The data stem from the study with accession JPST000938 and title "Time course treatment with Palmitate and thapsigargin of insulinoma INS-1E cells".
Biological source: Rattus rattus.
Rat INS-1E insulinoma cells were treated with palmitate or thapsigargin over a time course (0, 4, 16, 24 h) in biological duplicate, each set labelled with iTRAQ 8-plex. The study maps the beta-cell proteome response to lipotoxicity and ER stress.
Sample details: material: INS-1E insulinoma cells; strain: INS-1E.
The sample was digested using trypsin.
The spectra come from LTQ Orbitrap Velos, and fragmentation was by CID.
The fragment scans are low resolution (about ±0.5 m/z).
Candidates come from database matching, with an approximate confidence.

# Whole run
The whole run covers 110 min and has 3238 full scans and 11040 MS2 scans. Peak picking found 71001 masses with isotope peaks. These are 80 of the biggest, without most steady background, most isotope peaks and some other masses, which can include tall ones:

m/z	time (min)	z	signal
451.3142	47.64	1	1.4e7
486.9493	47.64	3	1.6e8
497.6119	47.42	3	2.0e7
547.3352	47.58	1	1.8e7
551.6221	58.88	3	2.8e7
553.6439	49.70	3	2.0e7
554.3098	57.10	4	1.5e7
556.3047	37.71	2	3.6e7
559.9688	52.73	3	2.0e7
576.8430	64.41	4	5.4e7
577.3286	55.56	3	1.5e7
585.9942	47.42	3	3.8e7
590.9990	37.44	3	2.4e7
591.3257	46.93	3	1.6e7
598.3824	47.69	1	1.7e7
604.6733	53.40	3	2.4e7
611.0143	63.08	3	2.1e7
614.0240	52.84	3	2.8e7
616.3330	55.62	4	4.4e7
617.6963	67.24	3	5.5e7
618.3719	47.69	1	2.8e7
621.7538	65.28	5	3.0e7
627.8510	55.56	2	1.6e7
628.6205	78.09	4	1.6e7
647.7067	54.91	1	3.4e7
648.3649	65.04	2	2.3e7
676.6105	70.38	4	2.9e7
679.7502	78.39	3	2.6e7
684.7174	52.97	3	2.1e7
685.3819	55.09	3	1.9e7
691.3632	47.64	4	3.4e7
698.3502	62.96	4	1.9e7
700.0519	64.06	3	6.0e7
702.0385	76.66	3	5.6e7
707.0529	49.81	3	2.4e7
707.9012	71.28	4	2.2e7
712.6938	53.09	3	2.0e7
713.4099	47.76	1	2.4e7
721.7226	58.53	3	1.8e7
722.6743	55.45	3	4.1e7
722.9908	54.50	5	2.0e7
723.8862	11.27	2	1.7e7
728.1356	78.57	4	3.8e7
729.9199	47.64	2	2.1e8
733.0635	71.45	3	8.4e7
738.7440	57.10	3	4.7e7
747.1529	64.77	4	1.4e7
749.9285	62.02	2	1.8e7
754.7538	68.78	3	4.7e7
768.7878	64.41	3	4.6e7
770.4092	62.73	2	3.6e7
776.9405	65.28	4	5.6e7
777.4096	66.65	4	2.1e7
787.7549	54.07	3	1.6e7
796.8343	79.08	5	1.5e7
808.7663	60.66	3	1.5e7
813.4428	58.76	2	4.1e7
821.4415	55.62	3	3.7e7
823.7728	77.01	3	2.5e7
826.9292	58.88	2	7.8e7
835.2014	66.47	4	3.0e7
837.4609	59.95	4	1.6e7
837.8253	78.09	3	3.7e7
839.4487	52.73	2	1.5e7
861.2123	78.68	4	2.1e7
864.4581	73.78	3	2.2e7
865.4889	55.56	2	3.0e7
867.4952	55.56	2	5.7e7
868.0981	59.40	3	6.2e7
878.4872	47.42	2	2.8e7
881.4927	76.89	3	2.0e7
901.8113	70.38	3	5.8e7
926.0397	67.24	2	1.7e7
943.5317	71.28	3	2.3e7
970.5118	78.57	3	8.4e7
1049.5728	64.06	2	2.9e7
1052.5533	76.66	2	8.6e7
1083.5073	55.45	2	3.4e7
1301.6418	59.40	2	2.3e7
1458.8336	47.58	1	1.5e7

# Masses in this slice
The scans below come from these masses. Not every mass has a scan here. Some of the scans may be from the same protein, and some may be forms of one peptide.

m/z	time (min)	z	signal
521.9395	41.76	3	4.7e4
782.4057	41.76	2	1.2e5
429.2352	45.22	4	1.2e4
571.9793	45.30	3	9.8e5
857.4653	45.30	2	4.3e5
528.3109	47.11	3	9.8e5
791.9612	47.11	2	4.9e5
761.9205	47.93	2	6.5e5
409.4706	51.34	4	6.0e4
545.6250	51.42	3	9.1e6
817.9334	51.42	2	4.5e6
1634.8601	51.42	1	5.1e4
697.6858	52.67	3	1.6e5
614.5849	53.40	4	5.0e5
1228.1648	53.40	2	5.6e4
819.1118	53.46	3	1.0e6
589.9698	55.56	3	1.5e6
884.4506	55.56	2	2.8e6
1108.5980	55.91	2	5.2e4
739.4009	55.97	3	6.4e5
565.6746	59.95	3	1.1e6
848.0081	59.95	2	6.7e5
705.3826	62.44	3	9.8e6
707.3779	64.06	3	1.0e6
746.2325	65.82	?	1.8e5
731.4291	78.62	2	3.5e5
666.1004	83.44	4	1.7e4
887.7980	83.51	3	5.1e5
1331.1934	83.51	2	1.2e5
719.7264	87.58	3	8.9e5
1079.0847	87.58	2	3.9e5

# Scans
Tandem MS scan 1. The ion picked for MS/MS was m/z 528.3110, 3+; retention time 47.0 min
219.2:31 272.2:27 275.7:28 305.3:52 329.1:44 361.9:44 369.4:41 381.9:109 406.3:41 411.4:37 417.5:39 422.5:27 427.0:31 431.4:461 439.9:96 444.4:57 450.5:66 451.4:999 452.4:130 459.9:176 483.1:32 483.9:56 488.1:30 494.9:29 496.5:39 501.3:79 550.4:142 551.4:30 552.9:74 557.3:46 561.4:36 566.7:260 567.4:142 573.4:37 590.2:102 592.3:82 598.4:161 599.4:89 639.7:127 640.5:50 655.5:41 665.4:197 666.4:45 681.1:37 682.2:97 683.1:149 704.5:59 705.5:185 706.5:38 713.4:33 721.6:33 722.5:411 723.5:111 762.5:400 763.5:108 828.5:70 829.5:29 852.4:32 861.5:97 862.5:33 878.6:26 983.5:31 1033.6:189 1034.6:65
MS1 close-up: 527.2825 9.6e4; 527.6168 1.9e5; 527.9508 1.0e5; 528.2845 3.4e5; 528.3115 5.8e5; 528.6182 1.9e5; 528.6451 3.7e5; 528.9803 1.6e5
Match: (itraq8)-SEALGVGDVK(itraq8) (high, 99%)
Source protein: Testin (Tes, Q2LAP6, Rattus norvegicus)
Identified fragments:
275.7  y2^2
381.9  b5^2
411.4  y5^2
431.4  b6^2
439.9  y6^2
451.4  y1
452.4  y1 M+1
459.9  b7^2
496.5  y7^2
550.4  y2
551.4  y2 M+1
566.7  b9^2
592.3  b3
665.4  y3
666.4  y3 M+1
704.5  y4-18
705.5  b4
706.5  b4 M+1
722.5  y4
723.5  y4 M+1
762.5  b5
763.5  b5 M+1
861.5  b6
862.5  b6 M+1
878.6  y6
1033.6  b8
1034.6  b8 M+1

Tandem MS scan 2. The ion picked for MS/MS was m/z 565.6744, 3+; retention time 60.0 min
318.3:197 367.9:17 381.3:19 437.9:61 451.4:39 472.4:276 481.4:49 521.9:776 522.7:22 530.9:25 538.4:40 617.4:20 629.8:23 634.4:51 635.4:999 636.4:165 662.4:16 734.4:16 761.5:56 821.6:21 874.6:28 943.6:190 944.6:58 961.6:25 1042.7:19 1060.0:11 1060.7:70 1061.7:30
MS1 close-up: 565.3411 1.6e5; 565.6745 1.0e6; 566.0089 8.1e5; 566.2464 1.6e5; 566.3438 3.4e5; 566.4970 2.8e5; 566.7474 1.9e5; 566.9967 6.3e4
Match: (itraq8)-EIDVISVPSK(itraq8) (high, 99%)
Source protein: Kinesin-like protein KIF2C (Kif2c, Q62909, Rattus norvegicus)
Identified fragments:
318.3  y3^2
437.9  b5^2
451.4  y1
472.4  b6-18^2
481.4  b6^2
521.9  b7-18^2
530.9  b7^2
538.4  y2
617.4  y3-18
634.4  a3
635.4  y3
636.4  y3 M+1
662.4  b3
761.5  b4
821.6  y5
874.6  b5
943.6  b6-18
944.6  b6-18 M+1
961.6  b6
1060.7  b7
1061.7  b7 M+1

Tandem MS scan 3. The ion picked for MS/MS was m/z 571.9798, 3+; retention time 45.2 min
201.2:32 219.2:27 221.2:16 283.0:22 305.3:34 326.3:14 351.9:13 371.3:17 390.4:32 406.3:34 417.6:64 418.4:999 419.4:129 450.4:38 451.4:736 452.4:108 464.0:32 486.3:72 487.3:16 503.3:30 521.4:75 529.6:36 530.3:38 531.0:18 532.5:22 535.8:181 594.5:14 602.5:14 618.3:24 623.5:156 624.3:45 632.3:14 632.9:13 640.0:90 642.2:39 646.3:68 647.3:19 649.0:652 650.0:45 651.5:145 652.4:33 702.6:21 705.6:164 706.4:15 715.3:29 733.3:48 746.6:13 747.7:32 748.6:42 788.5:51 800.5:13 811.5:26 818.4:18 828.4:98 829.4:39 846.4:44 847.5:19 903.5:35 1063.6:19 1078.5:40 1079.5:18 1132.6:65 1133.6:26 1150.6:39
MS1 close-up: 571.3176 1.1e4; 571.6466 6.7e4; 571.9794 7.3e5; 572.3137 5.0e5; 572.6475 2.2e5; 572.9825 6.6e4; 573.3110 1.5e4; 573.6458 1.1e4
Match: (itraq8)-IPSGEDC(cam)SLK(itraq8) (high, 99%)
Source protein: Protein SGT1 homolog (Sugt1, B0BN85, Rattus norvegicus)
Identified fragments:
283.0  y2^2
390.4  a1
406.3  y4^2
418.4  b1
419.4  b1 M+1
451.4  y1
464.0  y5^2
532.5  b7^2
623.5  b9-18^2
640.0  y9-18^2
649.0  y9^2
651.5  y3
652.4  y3 M+1
788.5  b5
811.5  y4
903.5  b6
1063.6  b7
1132.6  b8-18
1133.6  b8-18 M+1
1150.6  b8

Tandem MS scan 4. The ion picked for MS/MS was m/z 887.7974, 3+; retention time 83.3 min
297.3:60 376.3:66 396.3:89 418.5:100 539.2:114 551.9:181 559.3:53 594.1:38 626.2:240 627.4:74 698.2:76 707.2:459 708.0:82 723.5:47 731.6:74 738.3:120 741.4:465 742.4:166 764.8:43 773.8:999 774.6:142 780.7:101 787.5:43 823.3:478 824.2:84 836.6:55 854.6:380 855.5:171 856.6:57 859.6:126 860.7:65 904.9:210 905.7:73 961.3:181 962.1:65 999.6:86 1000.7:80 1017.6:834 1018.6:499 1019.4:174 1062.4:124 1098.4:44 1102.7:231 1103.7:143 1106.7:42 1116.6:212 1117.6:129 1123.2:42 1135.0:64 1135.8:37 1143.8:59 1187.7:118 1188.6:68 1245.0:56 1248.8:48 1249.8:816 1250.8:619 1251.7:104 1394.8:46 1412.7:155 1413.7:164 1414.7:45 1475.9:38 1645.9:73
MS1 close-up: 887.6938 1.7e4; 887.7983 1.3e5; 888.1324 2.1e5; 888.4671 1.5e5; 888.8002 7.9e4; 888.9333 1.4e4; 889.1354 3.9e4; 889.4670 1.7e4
Match: (itraq8)-ISLLQNEFPQAVYIDSYNSR (high, 99%)
Source protein: NADH dehydrogenase [ubiquinone] 1 alpha subcomplex assembly factor 3 (Ndufaf3, O08776, Rattus norvegicus)
Identified fragments:
376.3  y3
418.5  b1
551.9  b7^2
626.2  y5
627.4  y5 M+1
707.2  y12^2
723.5  y6-18
731.6  b4
738.3  b10^2
741.4  y6
742.4  y6 M+1
773.8  b11^2
780.7  y13^2
823.3  b12^2
854.6  y7
855.5  y7 M+1
859.6  b5
860.7  b5 M+1
904.9  b13^2
961.3  b14^2
999.6  y8-18
1017.6  y8
1018.6  y8 M+1
1062.4  b16^2
1102.7  b7
1103.7  b7 M+1
1116.6  y9
1117.6  y9 M+1
1143.8  b17^2
1187.7  y10
1188.6  y10 M+1
1249.8  b8
1250.8  b8 M+1
1394.8  y12-18
1412.7  y12
1413.7  y12 M+1

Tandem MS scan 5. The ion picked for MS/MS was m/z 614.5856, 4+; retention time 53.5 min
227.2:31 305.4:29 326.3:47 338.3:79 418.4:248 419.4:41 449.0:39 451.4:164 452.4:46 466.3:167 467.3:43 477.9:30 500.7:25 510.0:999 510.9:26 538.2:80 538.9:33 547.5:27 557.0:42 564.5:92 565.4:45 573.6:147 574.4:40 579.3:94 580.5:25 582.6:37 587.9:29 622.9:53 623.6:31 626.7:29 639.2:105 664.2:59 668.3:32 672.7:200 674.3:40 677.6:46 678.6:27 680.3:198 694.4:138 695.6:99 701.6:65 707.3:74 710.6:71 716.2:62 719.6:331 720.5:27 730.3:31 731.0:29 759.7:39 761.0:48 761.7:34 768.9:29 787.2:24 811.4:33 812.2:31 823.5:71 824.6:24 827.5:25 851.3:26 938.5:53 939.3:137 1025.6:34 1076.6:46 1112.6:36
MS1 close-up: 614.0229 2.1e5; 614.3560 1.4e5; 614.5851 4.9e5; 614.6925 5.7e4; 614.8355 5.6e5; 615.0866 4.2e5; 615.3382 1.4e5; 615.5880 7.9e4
Match: (itraq8)-LPAK(itraq8)PEVSSDEDIQYR (high, 99%)
Source protein: Trifunctional enzyme subunit alpha, mitochondrial (Hadha, Q64428, Rattus norvegicus)
Identified fragments:
338.3  y2
418.4  b1
419.4  b1 M+1
466.3  y3
467.3  y3 M+1
510.0  b4^2
557.0  y9^2
579.3  y4
580.5  y4 M+1
672.7  b7^2
680.3  y15^3
694.4  y5
716.2  b8^2
719.6  y12^2
759.7  b9^2
823.5  y6
824.6  y6 M+1
938.5  y7
939.3  b12^2
1025.6  y8
1112.6  y9

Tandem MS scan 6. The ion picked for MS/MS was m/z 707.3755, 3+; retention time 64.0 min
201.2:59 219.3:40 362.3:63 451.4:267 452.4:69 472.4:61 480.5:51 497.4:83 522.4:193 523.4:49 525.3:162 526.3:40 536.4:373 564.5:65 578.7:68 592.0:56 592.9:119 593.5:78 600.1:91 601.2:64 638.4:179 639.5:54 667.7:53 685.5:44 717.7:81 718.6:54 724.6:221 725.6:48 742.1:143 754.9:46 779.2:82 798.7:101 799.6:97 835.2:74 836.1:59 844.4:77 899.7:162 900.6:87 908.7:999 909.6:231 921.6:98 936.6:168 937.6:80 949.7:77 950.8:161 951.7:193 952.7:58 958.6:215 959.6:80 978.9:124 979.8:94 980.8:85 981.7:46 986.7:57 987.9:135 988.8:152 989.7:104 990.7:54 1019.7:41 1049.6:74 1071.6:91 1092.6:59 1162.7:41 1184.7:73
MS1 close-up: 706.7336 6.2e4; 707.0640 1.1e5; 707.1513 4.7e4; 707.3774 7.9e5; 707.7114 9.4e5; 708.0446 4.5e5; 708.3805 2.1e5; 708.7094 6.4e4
Match: no confident match

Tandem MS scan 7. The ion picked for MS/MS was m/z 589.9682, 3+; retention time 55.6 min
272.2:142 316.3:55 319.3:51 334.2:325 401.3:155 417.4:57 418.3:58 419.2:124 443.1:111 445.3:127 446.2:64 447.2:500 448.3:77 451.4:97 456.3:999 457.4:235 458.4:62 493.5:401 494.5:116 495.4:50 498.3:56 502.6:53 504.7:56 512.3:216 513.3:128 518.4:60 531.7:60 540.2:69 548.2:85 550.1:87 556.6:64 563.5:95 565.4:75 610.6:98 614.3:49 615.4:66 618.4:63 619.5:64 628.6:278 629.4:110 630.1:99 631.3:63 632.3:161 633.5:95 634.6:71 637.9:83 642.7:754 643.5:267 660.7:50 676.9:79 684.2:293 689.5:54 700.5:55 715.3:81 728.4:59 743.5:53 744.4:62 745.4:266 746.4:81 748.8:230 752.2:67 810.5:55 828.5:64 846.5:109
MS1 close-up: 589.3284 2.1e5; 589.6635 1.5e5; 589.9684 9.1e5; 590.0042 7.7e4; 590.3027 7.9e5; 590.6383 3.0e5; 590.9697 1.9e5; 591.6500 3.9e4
Match: (itraq8)-ITVAGQDC(cam)AFEPR (fairly high, 90%)
Source protein: Plexin-B2 (Plxnb2, A6K7K6, Rattus norvegicus)
Identified fragments:
272.2  y2
401.3  y3
418.3  b1
548.2  y4
618.4  b3
684.2  b10^2
689.5  b4
748.8  b11^2

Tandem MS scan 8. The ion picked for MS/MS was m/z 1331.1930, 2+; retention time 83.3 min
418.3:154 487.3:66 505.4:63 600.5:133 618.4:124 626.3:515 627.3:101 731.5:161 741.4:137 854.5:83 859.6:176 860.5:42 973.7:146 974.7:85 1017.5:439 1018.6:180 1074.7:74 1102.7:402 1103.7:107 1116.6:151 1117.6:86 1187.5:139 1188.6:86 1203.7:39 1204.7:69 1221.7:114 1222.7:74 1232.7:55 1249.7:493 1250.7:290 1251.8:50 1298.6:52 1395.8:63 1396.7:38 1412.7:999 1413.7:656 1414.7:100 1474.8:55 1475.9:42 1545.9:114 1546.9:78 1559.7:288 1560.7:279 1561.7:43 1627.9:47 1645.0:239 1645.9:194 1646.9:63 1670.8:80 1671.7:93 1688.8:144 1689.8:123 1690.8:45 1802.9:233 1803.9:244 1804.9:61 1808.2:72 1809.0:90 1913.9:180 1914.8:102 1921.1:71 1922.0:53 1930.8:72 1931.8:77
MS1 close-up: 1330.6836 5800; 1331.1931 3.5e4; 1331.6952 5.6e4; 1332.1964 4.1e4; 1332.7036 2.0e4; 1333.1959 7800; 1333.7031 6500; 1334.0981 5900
The same neutral mass as scan 4, at another charge and at about the same time. Shared peaks include scan 4's b8, y5, y6, y7, y8, y9, y10 and y12.
Match: (itraq8)-ISLLQNEFPQAVYIDSYNSR (high, 99%)
Source protein: NADH dehydrogenase [ubiquinone] 1 alpha subcomplex assembly factor 3 (Ndufaf3, O08776, Rattus norvegicus)
Identified fragments:
418.3  b1
487.3  b2-18
505.4  b2
600.5  b3-18
618.4  b3
626.3  y5
627.3  y5 M+1
731.5  b4
741.4  y6
854.5  y7
859.6  b5
860.5  b5 M+1
973.7  b6
974.7  b6 M+1
1017.5  y8
1018.6  y8 M+1
1074.7  a7
1102.7  b7
1103.7  b7 M+1
1116.6  y9
1117.6  y9 M+1
1187.5  y10
1188.6  y10 M+1
1221.7  a8
1232.7  b8-17
1249.7  b8
1250.7  b8 M+1
1298.6  y11-17
1395.8  y12-17
1396.7  y12-17 M+1
1412.7  y12
1413.7  y12 M+1
1474.8  b10
1475.9  b10 M+1
1545.9  b11
1546.9  b11 M+1
1559.7  y13
1560.7  y13 M+1
1627.9  b12-17
1645.0  b12
1645.9  b12 M+1
1670.8  y14-18
1671.7  y14-17
1688.8  y14
1689.8  y14 M+1
1802.9  y15
1803.9  y15 M+1
1808.2  b13
1809.0  b13 M+1
1913.9  y16-17
1914.8  y16-17 M+1
1921.1  b14
1922.0  b14 M+1
1930.8  y16
1931.8  y16 M+1

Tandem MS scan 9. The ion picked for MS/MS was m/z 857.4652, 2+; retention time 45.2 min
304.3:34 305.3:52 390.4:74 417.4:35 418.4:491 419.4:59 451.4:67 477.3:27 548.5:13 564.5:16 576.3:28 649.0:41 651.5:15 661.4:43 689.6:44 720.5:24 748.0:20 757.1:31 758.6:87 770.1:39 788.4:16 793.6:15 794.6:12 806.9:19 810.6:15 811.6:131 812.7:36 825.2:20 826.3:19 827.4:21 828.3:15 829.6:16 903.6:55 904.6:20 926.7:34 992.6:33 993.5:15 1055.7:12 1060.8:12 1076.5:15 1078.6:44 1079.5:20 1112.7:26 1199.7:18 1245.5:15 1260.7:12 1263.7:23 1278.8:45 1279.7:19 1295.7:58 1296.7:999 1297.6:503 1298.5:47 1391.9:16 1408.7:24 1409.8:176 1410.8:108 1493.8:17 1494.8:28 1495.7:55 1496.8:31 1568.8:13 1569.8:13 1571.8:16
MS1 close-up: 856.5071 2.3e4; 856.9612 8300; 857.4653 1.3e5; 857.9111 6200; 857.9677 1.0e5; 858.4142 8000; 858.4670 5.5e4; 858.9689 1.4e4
Same neutral mass as scan 3, at another charge and at about the same time. Shared peaks include scan 3's b1, b6, y1, y3, y4 and y9^2.
Match: (itraq8)-IPSGEDC(cam)SLK(itraq8) (high, 99%)
Source protein: Protein SGT1 homolog (Sugt1, B0BN85, Rattus norvegicus)
Identified fragments:
390.4  a1
418.4  b1
419.4  b1 M+1
451.4  y1
564.5  y2
649.0  y9^2
651.5  y3
811.6  y4
812.7  y4 M+1
903.6  b6
904.6  b6 M+1
926.7  y5
1112.7  y7
1263.7  b9
1278.8  y9-18
1296.7  y9
1297.6  y9 M+1

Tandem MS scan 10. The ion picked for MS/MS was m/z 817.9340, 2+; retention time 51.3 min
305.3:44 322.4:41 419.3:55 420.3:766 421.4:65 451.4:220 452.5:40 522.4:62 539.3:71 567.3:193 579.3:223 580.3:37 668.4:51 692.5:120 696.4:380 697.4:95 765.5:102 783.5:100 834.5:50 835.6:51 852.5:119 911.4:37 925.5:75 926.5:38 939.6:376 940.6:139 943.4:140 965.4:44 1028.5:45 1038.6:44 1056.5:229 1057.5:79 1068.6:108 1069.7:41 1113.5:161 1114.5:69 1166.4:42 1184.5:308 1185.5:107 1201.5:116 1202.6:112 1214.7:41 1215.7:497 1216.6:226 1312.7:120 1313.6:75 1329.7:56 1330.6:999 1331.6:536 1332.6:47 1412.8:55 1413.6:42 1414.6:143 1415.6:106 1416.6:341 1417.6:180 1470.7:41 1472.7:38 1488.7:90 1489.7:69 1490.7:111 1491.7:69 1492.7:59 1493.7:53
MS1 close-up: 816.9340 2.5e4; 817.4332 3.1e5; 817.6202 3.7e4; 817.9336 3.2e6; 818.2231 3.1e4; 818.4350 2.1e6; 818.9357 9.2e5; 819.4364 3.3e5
Match: (itraq8)-DFESC(cam)LGAK(itraq8) (high, 99%)
Source protein: Cytoplasmic aconitate hydratase (Aco1, Q63270, Rattus norvegicus)
Identified fragments:
420.3  b1
421.4  b1 M+1
451.4  y1
452.5  y1 M+1
522.4  y2
539.3  a2
567.3  b2
579.3  y3
580.3  y3 M+1
668.4  a3
692.5  y4
696.4  b3
697.4  b3 M+1
765.5  b4-18
783.5  b4
834.5  y5-18
835.6  y5-17
852.5  y5
925.5  b5-18
926.5  b5-18 M+1
939.6  y6
940.6  y6 M+1
943.4  b5
1028.5  a6
1038.6  b6-18
1056.5  b6
1057.5  b6 M+1
1068.6  y7
1069.7  y7 M+1
1113.5  b7
1114.5  b7 M+1
1184.5  b8
1185.5  b8 M+1
1215.7  y8
1216.6  y8 M+1

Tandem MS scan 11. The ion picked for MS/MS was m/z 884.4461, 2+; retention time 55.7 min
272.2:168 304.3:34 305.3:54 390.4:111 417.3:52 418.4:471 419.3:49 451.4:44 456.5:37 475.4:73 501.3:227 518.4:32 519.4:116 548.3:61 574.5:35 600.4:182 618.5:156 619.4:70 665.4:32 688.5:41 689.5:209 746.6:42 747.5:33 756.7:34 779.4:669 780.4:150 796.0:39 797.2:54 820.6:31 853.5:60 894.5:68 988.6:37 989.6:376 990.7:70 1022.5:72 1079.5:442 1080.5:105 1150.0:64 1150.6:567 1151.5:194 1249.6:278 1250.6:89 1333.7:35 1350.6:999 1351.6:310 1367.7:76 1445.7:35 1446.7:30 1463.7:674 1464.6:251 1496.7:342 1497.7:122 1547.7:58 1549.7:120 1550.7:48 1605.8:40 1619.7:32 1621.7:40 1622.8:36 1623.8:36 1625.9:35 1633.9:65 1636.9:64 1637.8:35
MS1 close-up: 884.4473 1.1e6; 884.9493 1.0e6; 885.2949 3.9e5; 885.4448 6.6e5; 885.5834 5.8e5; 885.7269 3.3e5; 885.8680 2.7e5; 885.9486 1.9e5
The same neutral mass as scan 7, in a different charge state and at about the same time. Recurring here: scan 7's b1, b3, b4, y2 and y4.
Match: (itraq8)-ITVAGQDC(cam)AFEPR (fairly high, 90%)
Source protein: Plexin-B2 (Plxnb2, A6K7K6, Rattus norvegicus)
Identified fragments:
272.2  y2
390.4  a1
418.4  b1
419.3  b1 M+1
501.3  b2-18
519.4  b2
548.3  y4
600.4  b3-18
618.5  b3
619.4  y5
689.5  b4
746.6  b5
779.4  y6
780.4  y6 M+1
894.5  y7
989.6  b7
990.7  b7 M+1
1022.5  y8
1079.5  y9
1080.5  y9 M+1
1150.6  y10
1151.5  y10 M+1
1249.6  y11
1250.6  y11 M+1
1333.7  y12-17
1350.6  y12
1351.6  y12 M+1
1367.7  b10
1496.7  b11
1497.7  b11 M+1

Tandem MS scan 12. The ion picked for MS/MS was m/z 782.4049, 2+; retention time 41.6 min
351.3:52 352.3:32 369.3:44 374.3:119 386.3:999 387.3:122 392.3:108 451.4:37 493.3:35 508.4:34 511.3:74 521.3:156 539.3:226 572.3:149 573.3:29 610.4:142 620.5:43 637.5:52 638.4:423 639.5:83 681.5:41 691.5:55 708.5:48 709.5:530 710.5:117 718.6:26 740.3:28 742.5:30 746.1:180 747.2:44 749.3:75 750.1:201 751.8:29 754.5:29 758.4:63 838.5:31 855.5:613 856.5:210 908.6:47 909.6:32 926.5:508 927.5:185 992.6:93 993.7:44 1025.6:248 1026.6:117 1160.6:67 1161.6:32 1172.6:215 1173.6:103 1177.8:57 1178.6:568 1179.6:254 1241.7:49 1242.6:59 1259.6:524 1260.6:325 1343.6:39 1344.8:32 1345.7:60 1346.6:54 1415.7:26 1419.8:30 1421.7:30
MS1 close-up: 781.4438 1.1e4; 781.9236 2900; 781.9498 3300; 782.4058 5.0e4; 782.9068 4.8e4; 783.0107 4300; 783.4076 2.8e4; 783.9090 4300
Match: (itraq8)-SFVAPGEADGPGR (high, 99%)
Source protein: Centrosomal protein 170B (Cep170b, D4A1G8, Rattus norvegicus)
Identified fragments:
351.3  y7^2
369.3  y4-17
386.3  y4
387.3  y4 M+1
392.3  b1
511.3  a2
521.3  b2-18
539.3  b2
572.3  y6
573.3  y6 M+1
610.4  a3
620.5  b3-18
638.4  b3
639.5  b3 M+1
681.5  a4
691.5  b4-18
709.5  b4
710.5  b4 M+1
758.4  y8
838.5  y9-17
855.5  y9
856.5  y9 M+1
908.6  y10-18
926.5  y10
927.5  y10 M+1
992.6  b7
993.7  b7 M+1
1025.6  y11
1026.6  y11 M+1
1172.6  y12
1173.6  y12 M+1
1178.6  b9
1179.6  b9 M+1

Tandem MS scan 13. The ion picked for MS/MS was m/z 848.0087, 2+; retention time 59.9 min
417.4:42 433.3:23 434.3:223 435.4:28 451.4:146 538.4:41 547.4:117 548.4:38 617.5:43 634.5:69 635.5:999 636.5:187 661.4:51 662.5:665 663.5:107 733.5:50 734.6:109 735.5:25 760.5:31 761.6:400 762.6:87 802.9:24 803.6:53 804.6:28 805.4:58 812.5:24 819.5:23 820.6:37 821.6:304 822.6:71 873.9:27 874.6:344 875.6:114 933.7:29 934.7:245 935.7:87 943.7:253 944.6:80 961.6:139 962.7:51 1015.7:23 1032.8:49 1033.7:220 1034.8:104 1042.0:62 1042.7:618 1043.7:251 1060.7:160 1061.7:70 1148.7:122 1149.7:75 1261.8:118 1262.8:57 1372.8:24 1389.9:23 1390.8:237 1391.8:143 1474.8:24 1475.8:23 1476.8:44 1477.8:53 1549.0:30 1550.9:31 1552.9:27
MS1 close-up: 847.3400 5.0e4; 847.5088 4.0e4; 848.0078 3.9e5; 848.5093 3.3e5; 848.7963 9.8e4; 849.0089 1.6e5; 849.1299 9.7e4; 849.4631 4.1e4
The same neutral mass as scan 2, in a different charge state and at about the same time. Shared peaks include scan 2's b4, b5, b6, b7, y1, y2, y3 and y5.
Match: (itraq8)-EIDVISVPSK(itraq8) (high, 99%)
Source protein: Kinesin-like protein KIF2C (Kif2c, Q62909, Rattus norvegicus)
Identified fragments:
433.3  y1-18
434.3  b1
435.4  b1 M+1
451.4  y1
538.4  y2
547.4  b2
548.4  b2 M+1
617.5  y3-18
634.5  a3
635.5  y3
636.5  y3 M+1
662.5  b3
663.5  b3 M+1
733.5  a4
734.6  y4
735.5  y4 M+1
761.6  b4
762.6  b4 M+1
803.6  y5-18
821.6  y5
822.6  y5 M+1
874.6  b5
875.6  b5 M+1
933.7  a6
934.7  y6
935.7  y6 M+1
943.7  b6-18
961.6  b6
962.7  b6 M+1
1015.7  y7-18
1032.8  a7
1033.7  y7
1034.8  y7 M+1
1042.7  b7-18
1043.7  b7-18 M+1
1060.7  b7
1061.7  b7 M+1
1148.7  y8
1149.7  y8 M+1
1261.8  y9
1262.8  y9 M+1

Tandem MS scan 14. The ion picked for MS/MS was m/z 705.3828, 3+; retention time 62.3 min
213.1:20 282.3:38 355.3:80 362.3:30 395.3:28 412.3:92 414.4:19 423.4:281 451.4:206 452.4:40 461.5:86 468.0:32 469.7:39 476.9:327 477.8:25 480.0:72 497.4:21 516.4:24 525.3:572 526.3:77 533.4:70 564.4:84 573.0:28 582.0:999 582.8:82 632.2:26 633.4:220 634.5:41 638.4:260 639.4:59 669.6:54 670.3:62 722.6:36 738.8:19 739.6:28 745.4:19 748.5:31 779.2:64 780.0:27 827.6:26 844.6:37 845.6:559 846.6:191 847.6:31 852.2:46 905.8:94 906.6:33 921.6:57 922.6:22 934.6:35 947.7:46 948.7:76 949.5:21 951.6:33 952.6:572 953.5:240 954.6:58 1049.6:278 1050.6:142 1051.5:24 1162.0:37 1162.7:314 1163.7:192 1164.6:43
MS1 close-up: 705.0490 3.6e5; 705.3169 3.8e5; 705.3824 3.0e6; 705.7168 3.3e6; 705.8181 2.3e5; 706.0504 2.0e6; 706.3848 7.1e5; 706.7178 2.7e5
Match: (itraq8)-GYLGPEQLP(ox)DC(cam)LK(itraq8) (medium, 75%)
Source protein: Malate dehydrogenase, mitochondrial (Mdh2, P04636, Rattus norvegicus), if the peptide is right
Identified fragments:
362.3  b1
451.4  y1
461.5  b6^2
476.9  y5^2
497.4  a2
525.3  b2 or b7^2
533.4  y6^2
564.4  y2
582.0  b8^2
638.4  b3
639.4  b3 M+1
921.6  b6
922.6  b6 M+1
934.6  y5-18
952.6  y5
953.5  y5 M+1
1049.6  b7
1050.6  b7 M+1
1162.7  b8
1163.7  b8 M+1

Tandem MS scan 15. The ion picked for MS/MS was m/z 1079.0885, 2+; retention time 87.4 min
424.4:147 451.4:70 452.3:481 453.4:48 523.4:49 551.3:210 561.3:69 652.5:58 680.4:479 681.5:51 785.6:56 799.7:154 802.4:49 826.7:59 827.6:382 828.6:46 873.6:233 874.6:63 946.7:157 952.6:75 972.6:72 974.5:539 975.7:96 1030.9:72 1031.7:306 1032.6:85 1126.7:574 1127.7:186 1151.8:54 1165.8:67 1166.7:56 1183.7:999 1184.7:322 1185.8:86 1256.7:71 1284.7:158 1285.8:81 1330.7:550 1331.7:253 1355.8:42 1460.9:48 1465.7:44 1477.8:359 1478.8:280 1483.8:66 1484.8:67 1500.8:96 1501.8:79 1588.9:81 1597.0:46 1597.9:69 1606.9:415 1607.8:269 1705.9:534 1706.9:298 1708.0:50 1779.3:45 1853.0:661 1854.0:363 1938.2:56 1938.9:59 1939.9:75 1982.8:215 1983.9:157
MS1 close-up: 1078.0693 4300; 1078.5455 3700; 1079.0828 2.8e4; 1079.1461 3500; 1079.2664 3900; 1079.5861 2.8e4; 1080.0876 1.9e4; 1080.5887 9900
Match: (itraq8)-FVEFFGPGVAQLSIADR (high, 99%)
Source protein: Cytoplasmic aconitate hydratase (Aco1, Q63270, Rattus norvegicus)
Identified fragments:
424.4  a1
452.3  b1
453.4  b1 M+1
523.4  a2
551.3  b2
561.3  y5
652.5  a3
680.4  b3
681.5  b3 M+1
802.4  y7
827.6  b4
828.6  b4 M+1
873.6  y8
874.6  y8 M+1
946.7  a5
972.6  y9
974.5  b5
975.7  b5 M+1
1031.7  b6
1032.6  b6 M+1
1126.7  y11
1127.7  y11 M+1
1165.8  y12-18
1183.7  y12
1184.7  y12 M+1
1256.7  a9
1284.7  b9
1285.8  b9 M+1
1330.7  y13
1331.7  y13 M+1
1355.8  b10
1465.7  b11-18
1477.8  y14
1478.8  y14 M+1
1483.8  b11
1484.8  b11 M+1
1588.9  y15-18
1597.0  b12
1606.9  y15
1607.8  y15 M+1
1705.9  y16
1706.9  y16 M+1

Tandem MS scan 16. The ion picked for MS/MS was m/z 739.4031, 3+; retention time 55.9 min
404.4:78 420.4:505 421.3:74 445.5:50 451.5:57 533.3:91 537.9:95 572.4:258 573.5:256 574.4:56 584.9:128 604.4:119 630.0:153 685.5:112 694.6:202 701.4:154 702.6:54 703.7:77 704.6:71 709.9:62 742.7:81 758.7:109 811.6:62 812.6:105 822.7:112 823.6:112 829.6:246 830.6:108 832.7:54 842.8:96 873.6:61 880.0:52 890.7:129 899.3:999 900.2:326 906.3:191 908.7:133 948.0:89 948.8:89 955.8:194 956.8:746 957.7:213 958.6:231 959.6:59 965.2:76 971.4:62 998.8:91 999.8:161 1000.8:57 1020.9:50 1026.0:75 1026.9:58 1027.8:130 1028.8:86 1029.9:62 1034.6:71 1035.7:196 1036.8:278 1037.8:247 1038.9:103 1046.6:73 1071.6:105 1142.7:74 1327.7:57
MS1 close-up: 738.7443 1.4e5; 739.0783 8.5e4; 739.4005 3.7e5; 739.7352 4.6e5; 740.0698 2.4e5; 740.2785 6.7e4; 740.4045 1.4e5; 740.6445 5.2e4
Match: (itraq8)-DLAERNAALEQENGLLR (high, 99%)
Source protein: TSC22 domain family protein 4 (Tsc22d4, Q3B8N7, Rattus norvegicus)
Identified fragments:
420.4  b1
421.3  b1 M+1
445.5  b5^2
533.3  b2
537.9  b7^2
572.4  y5
604.4  b3
630.0  b9^2
685.5  b10-18^2
694.6  b10^2
701.4  y6
702.6  y6 M+1
742.7  y13^2
758.7  b11^2
811.6  y7-18
812.6  y7-17
829.6  y7
830.6  y7 M+1
842.8  y15^2
880.0  b13^2
899.3  y16^2
908.7  b14^2
958.6  y8
959.6  y8 M+1
965.2  b15^2
1071.6  y9
1142.7  y10
1327.7  y12

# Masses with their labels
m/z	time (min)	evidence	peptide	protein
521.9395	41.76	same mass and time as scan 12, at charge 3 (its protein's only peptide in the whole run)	(itraq8)-SFVAPGEADGPGR	Cep170b (rests on one peptide)
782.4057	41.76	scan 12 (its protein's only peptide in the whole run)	(itraq8)-SFVAPGEADGPGR	Cep170b (rests on one peptide)
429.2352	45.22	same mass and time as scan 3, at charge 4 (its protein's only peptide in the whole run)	(itraq8)-IPSGEDC(cam)SLK(itraq8)	Sugt1 (rests on one peptide)
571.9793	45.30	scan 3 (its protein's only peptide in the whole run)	(itraq8)-IPSGEDC(cam)SLK(itraq8)	Sugt1 (rests on one peptide)
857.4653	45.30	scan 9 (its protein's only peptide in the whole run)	(itraq8)-IPSGEDC(cam)SLK(itraq8)	Sugt1 (rests on one peptide)
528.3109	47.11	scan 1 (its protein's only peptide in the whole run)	(itraq8)-SEALGVGDVK(itraq8)	Tes (rests on one peptide)
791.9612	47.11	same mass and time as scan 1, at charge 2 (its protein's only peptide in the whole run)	(itraq8)-SEALGVGDVK(itraq8)	Tes (rests on one peptide)
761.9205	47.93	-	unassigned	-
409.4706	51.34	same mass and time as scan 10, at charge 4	(itraq8)-DFESC(cam)LGAK(itraq8)	Aco1
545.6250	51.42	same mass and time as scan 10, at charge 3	(itraq8)-DFESC(cam)LGAK(itraq8)	Aco1
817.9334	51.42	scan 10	(itraq8)-DFESC(cam)LGAK(itraq8)	Aco1
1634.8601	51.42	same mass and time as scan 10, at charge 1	(itraq8)-DFESC(cam)LGAK(itraq8)	Aco1
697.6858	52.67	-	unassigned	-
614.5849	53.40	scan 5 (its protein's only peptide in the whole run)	(itraq8)-LPAK(itraq8)PEVSSDEDIQYR	Hadha (rests on one peptide)
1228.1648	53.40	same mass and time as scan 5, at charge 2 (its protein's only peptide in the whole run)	(itraq8)-LPAK(itraq8)PEVSSDEDIQYR	Hadha (rests on one peptide)
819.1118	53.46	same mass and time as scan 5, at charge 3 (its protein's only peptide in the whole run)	(itraq8)-LPAK(itraq8)PEVSSDEDIQYR	Hadha (rests on one peptide)
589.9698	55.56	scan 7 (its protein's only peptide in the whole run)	(itraq8)-ITVAGQDC(cam)AFEPR	Plxnb2 (rests on one peptide)
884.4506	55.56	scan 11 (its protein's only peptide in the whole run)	(itraq8)-ITVAGQDC(cam)AFEPR	Plxnb2 (rests on one peptide)
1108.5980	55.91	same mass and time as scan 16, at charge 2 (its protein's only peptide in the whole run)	(itraq8)-DLAERNAALEQENGLLR	Tsc22d4 (rests on one peptide)
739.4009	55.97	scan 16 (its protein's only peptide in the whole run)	(itraq8)-DLAERNAALEQENGLLR	Tsc22d4 (rests on one peptide)
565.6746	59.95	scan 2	(itraq8)-EIDVISVPSK(itraq8)	Kif2c
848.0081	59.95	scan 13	(itraq8)-EIDVISVPSK(itraq8)	Kif2c
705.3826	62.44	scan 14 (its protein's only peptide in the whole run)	(itraq8)-GYLGPEQLP(ox)DC(cam)LK(itraq8) (uncertain)	Mdh2, if the peptide is right (rests on one peptide)
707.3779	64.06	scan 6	unassigned	-
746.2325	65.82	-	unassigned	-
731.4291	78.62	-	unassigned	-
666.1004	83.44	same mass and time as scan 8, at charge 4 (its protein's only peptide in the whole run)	(itraq8)-ISLLQNEFPQAVYIDSYNSR	Ndufaf3 (rests on one peptide)
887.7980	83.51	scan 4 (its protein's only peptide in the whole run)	(itraq8)-ISLLQNEFPQAVYIDSYNSR	Ndufaf3 (rests on one peptide)
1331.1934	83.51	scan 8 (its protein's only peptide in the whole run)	(itraq8)-ISLLQNEFPQAVYIDSYNSR	Ndufaf3 (rests on one peptide)
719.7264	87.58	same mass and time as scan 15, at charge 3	(itraq8)-FVEFFGPGVAQLSIADR	Aco1
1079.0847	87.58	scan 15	(itraq8)-FVEFFGPGVAQLSIADR	Aco1

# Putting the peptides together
- Scans 10 and 15: 2 peptides of Cytoplasmic aconitate hydratase (Aco1, Q63270, Rattus norvegicus). These scans cover residues 277-293 and 388-396 of its 889 residues.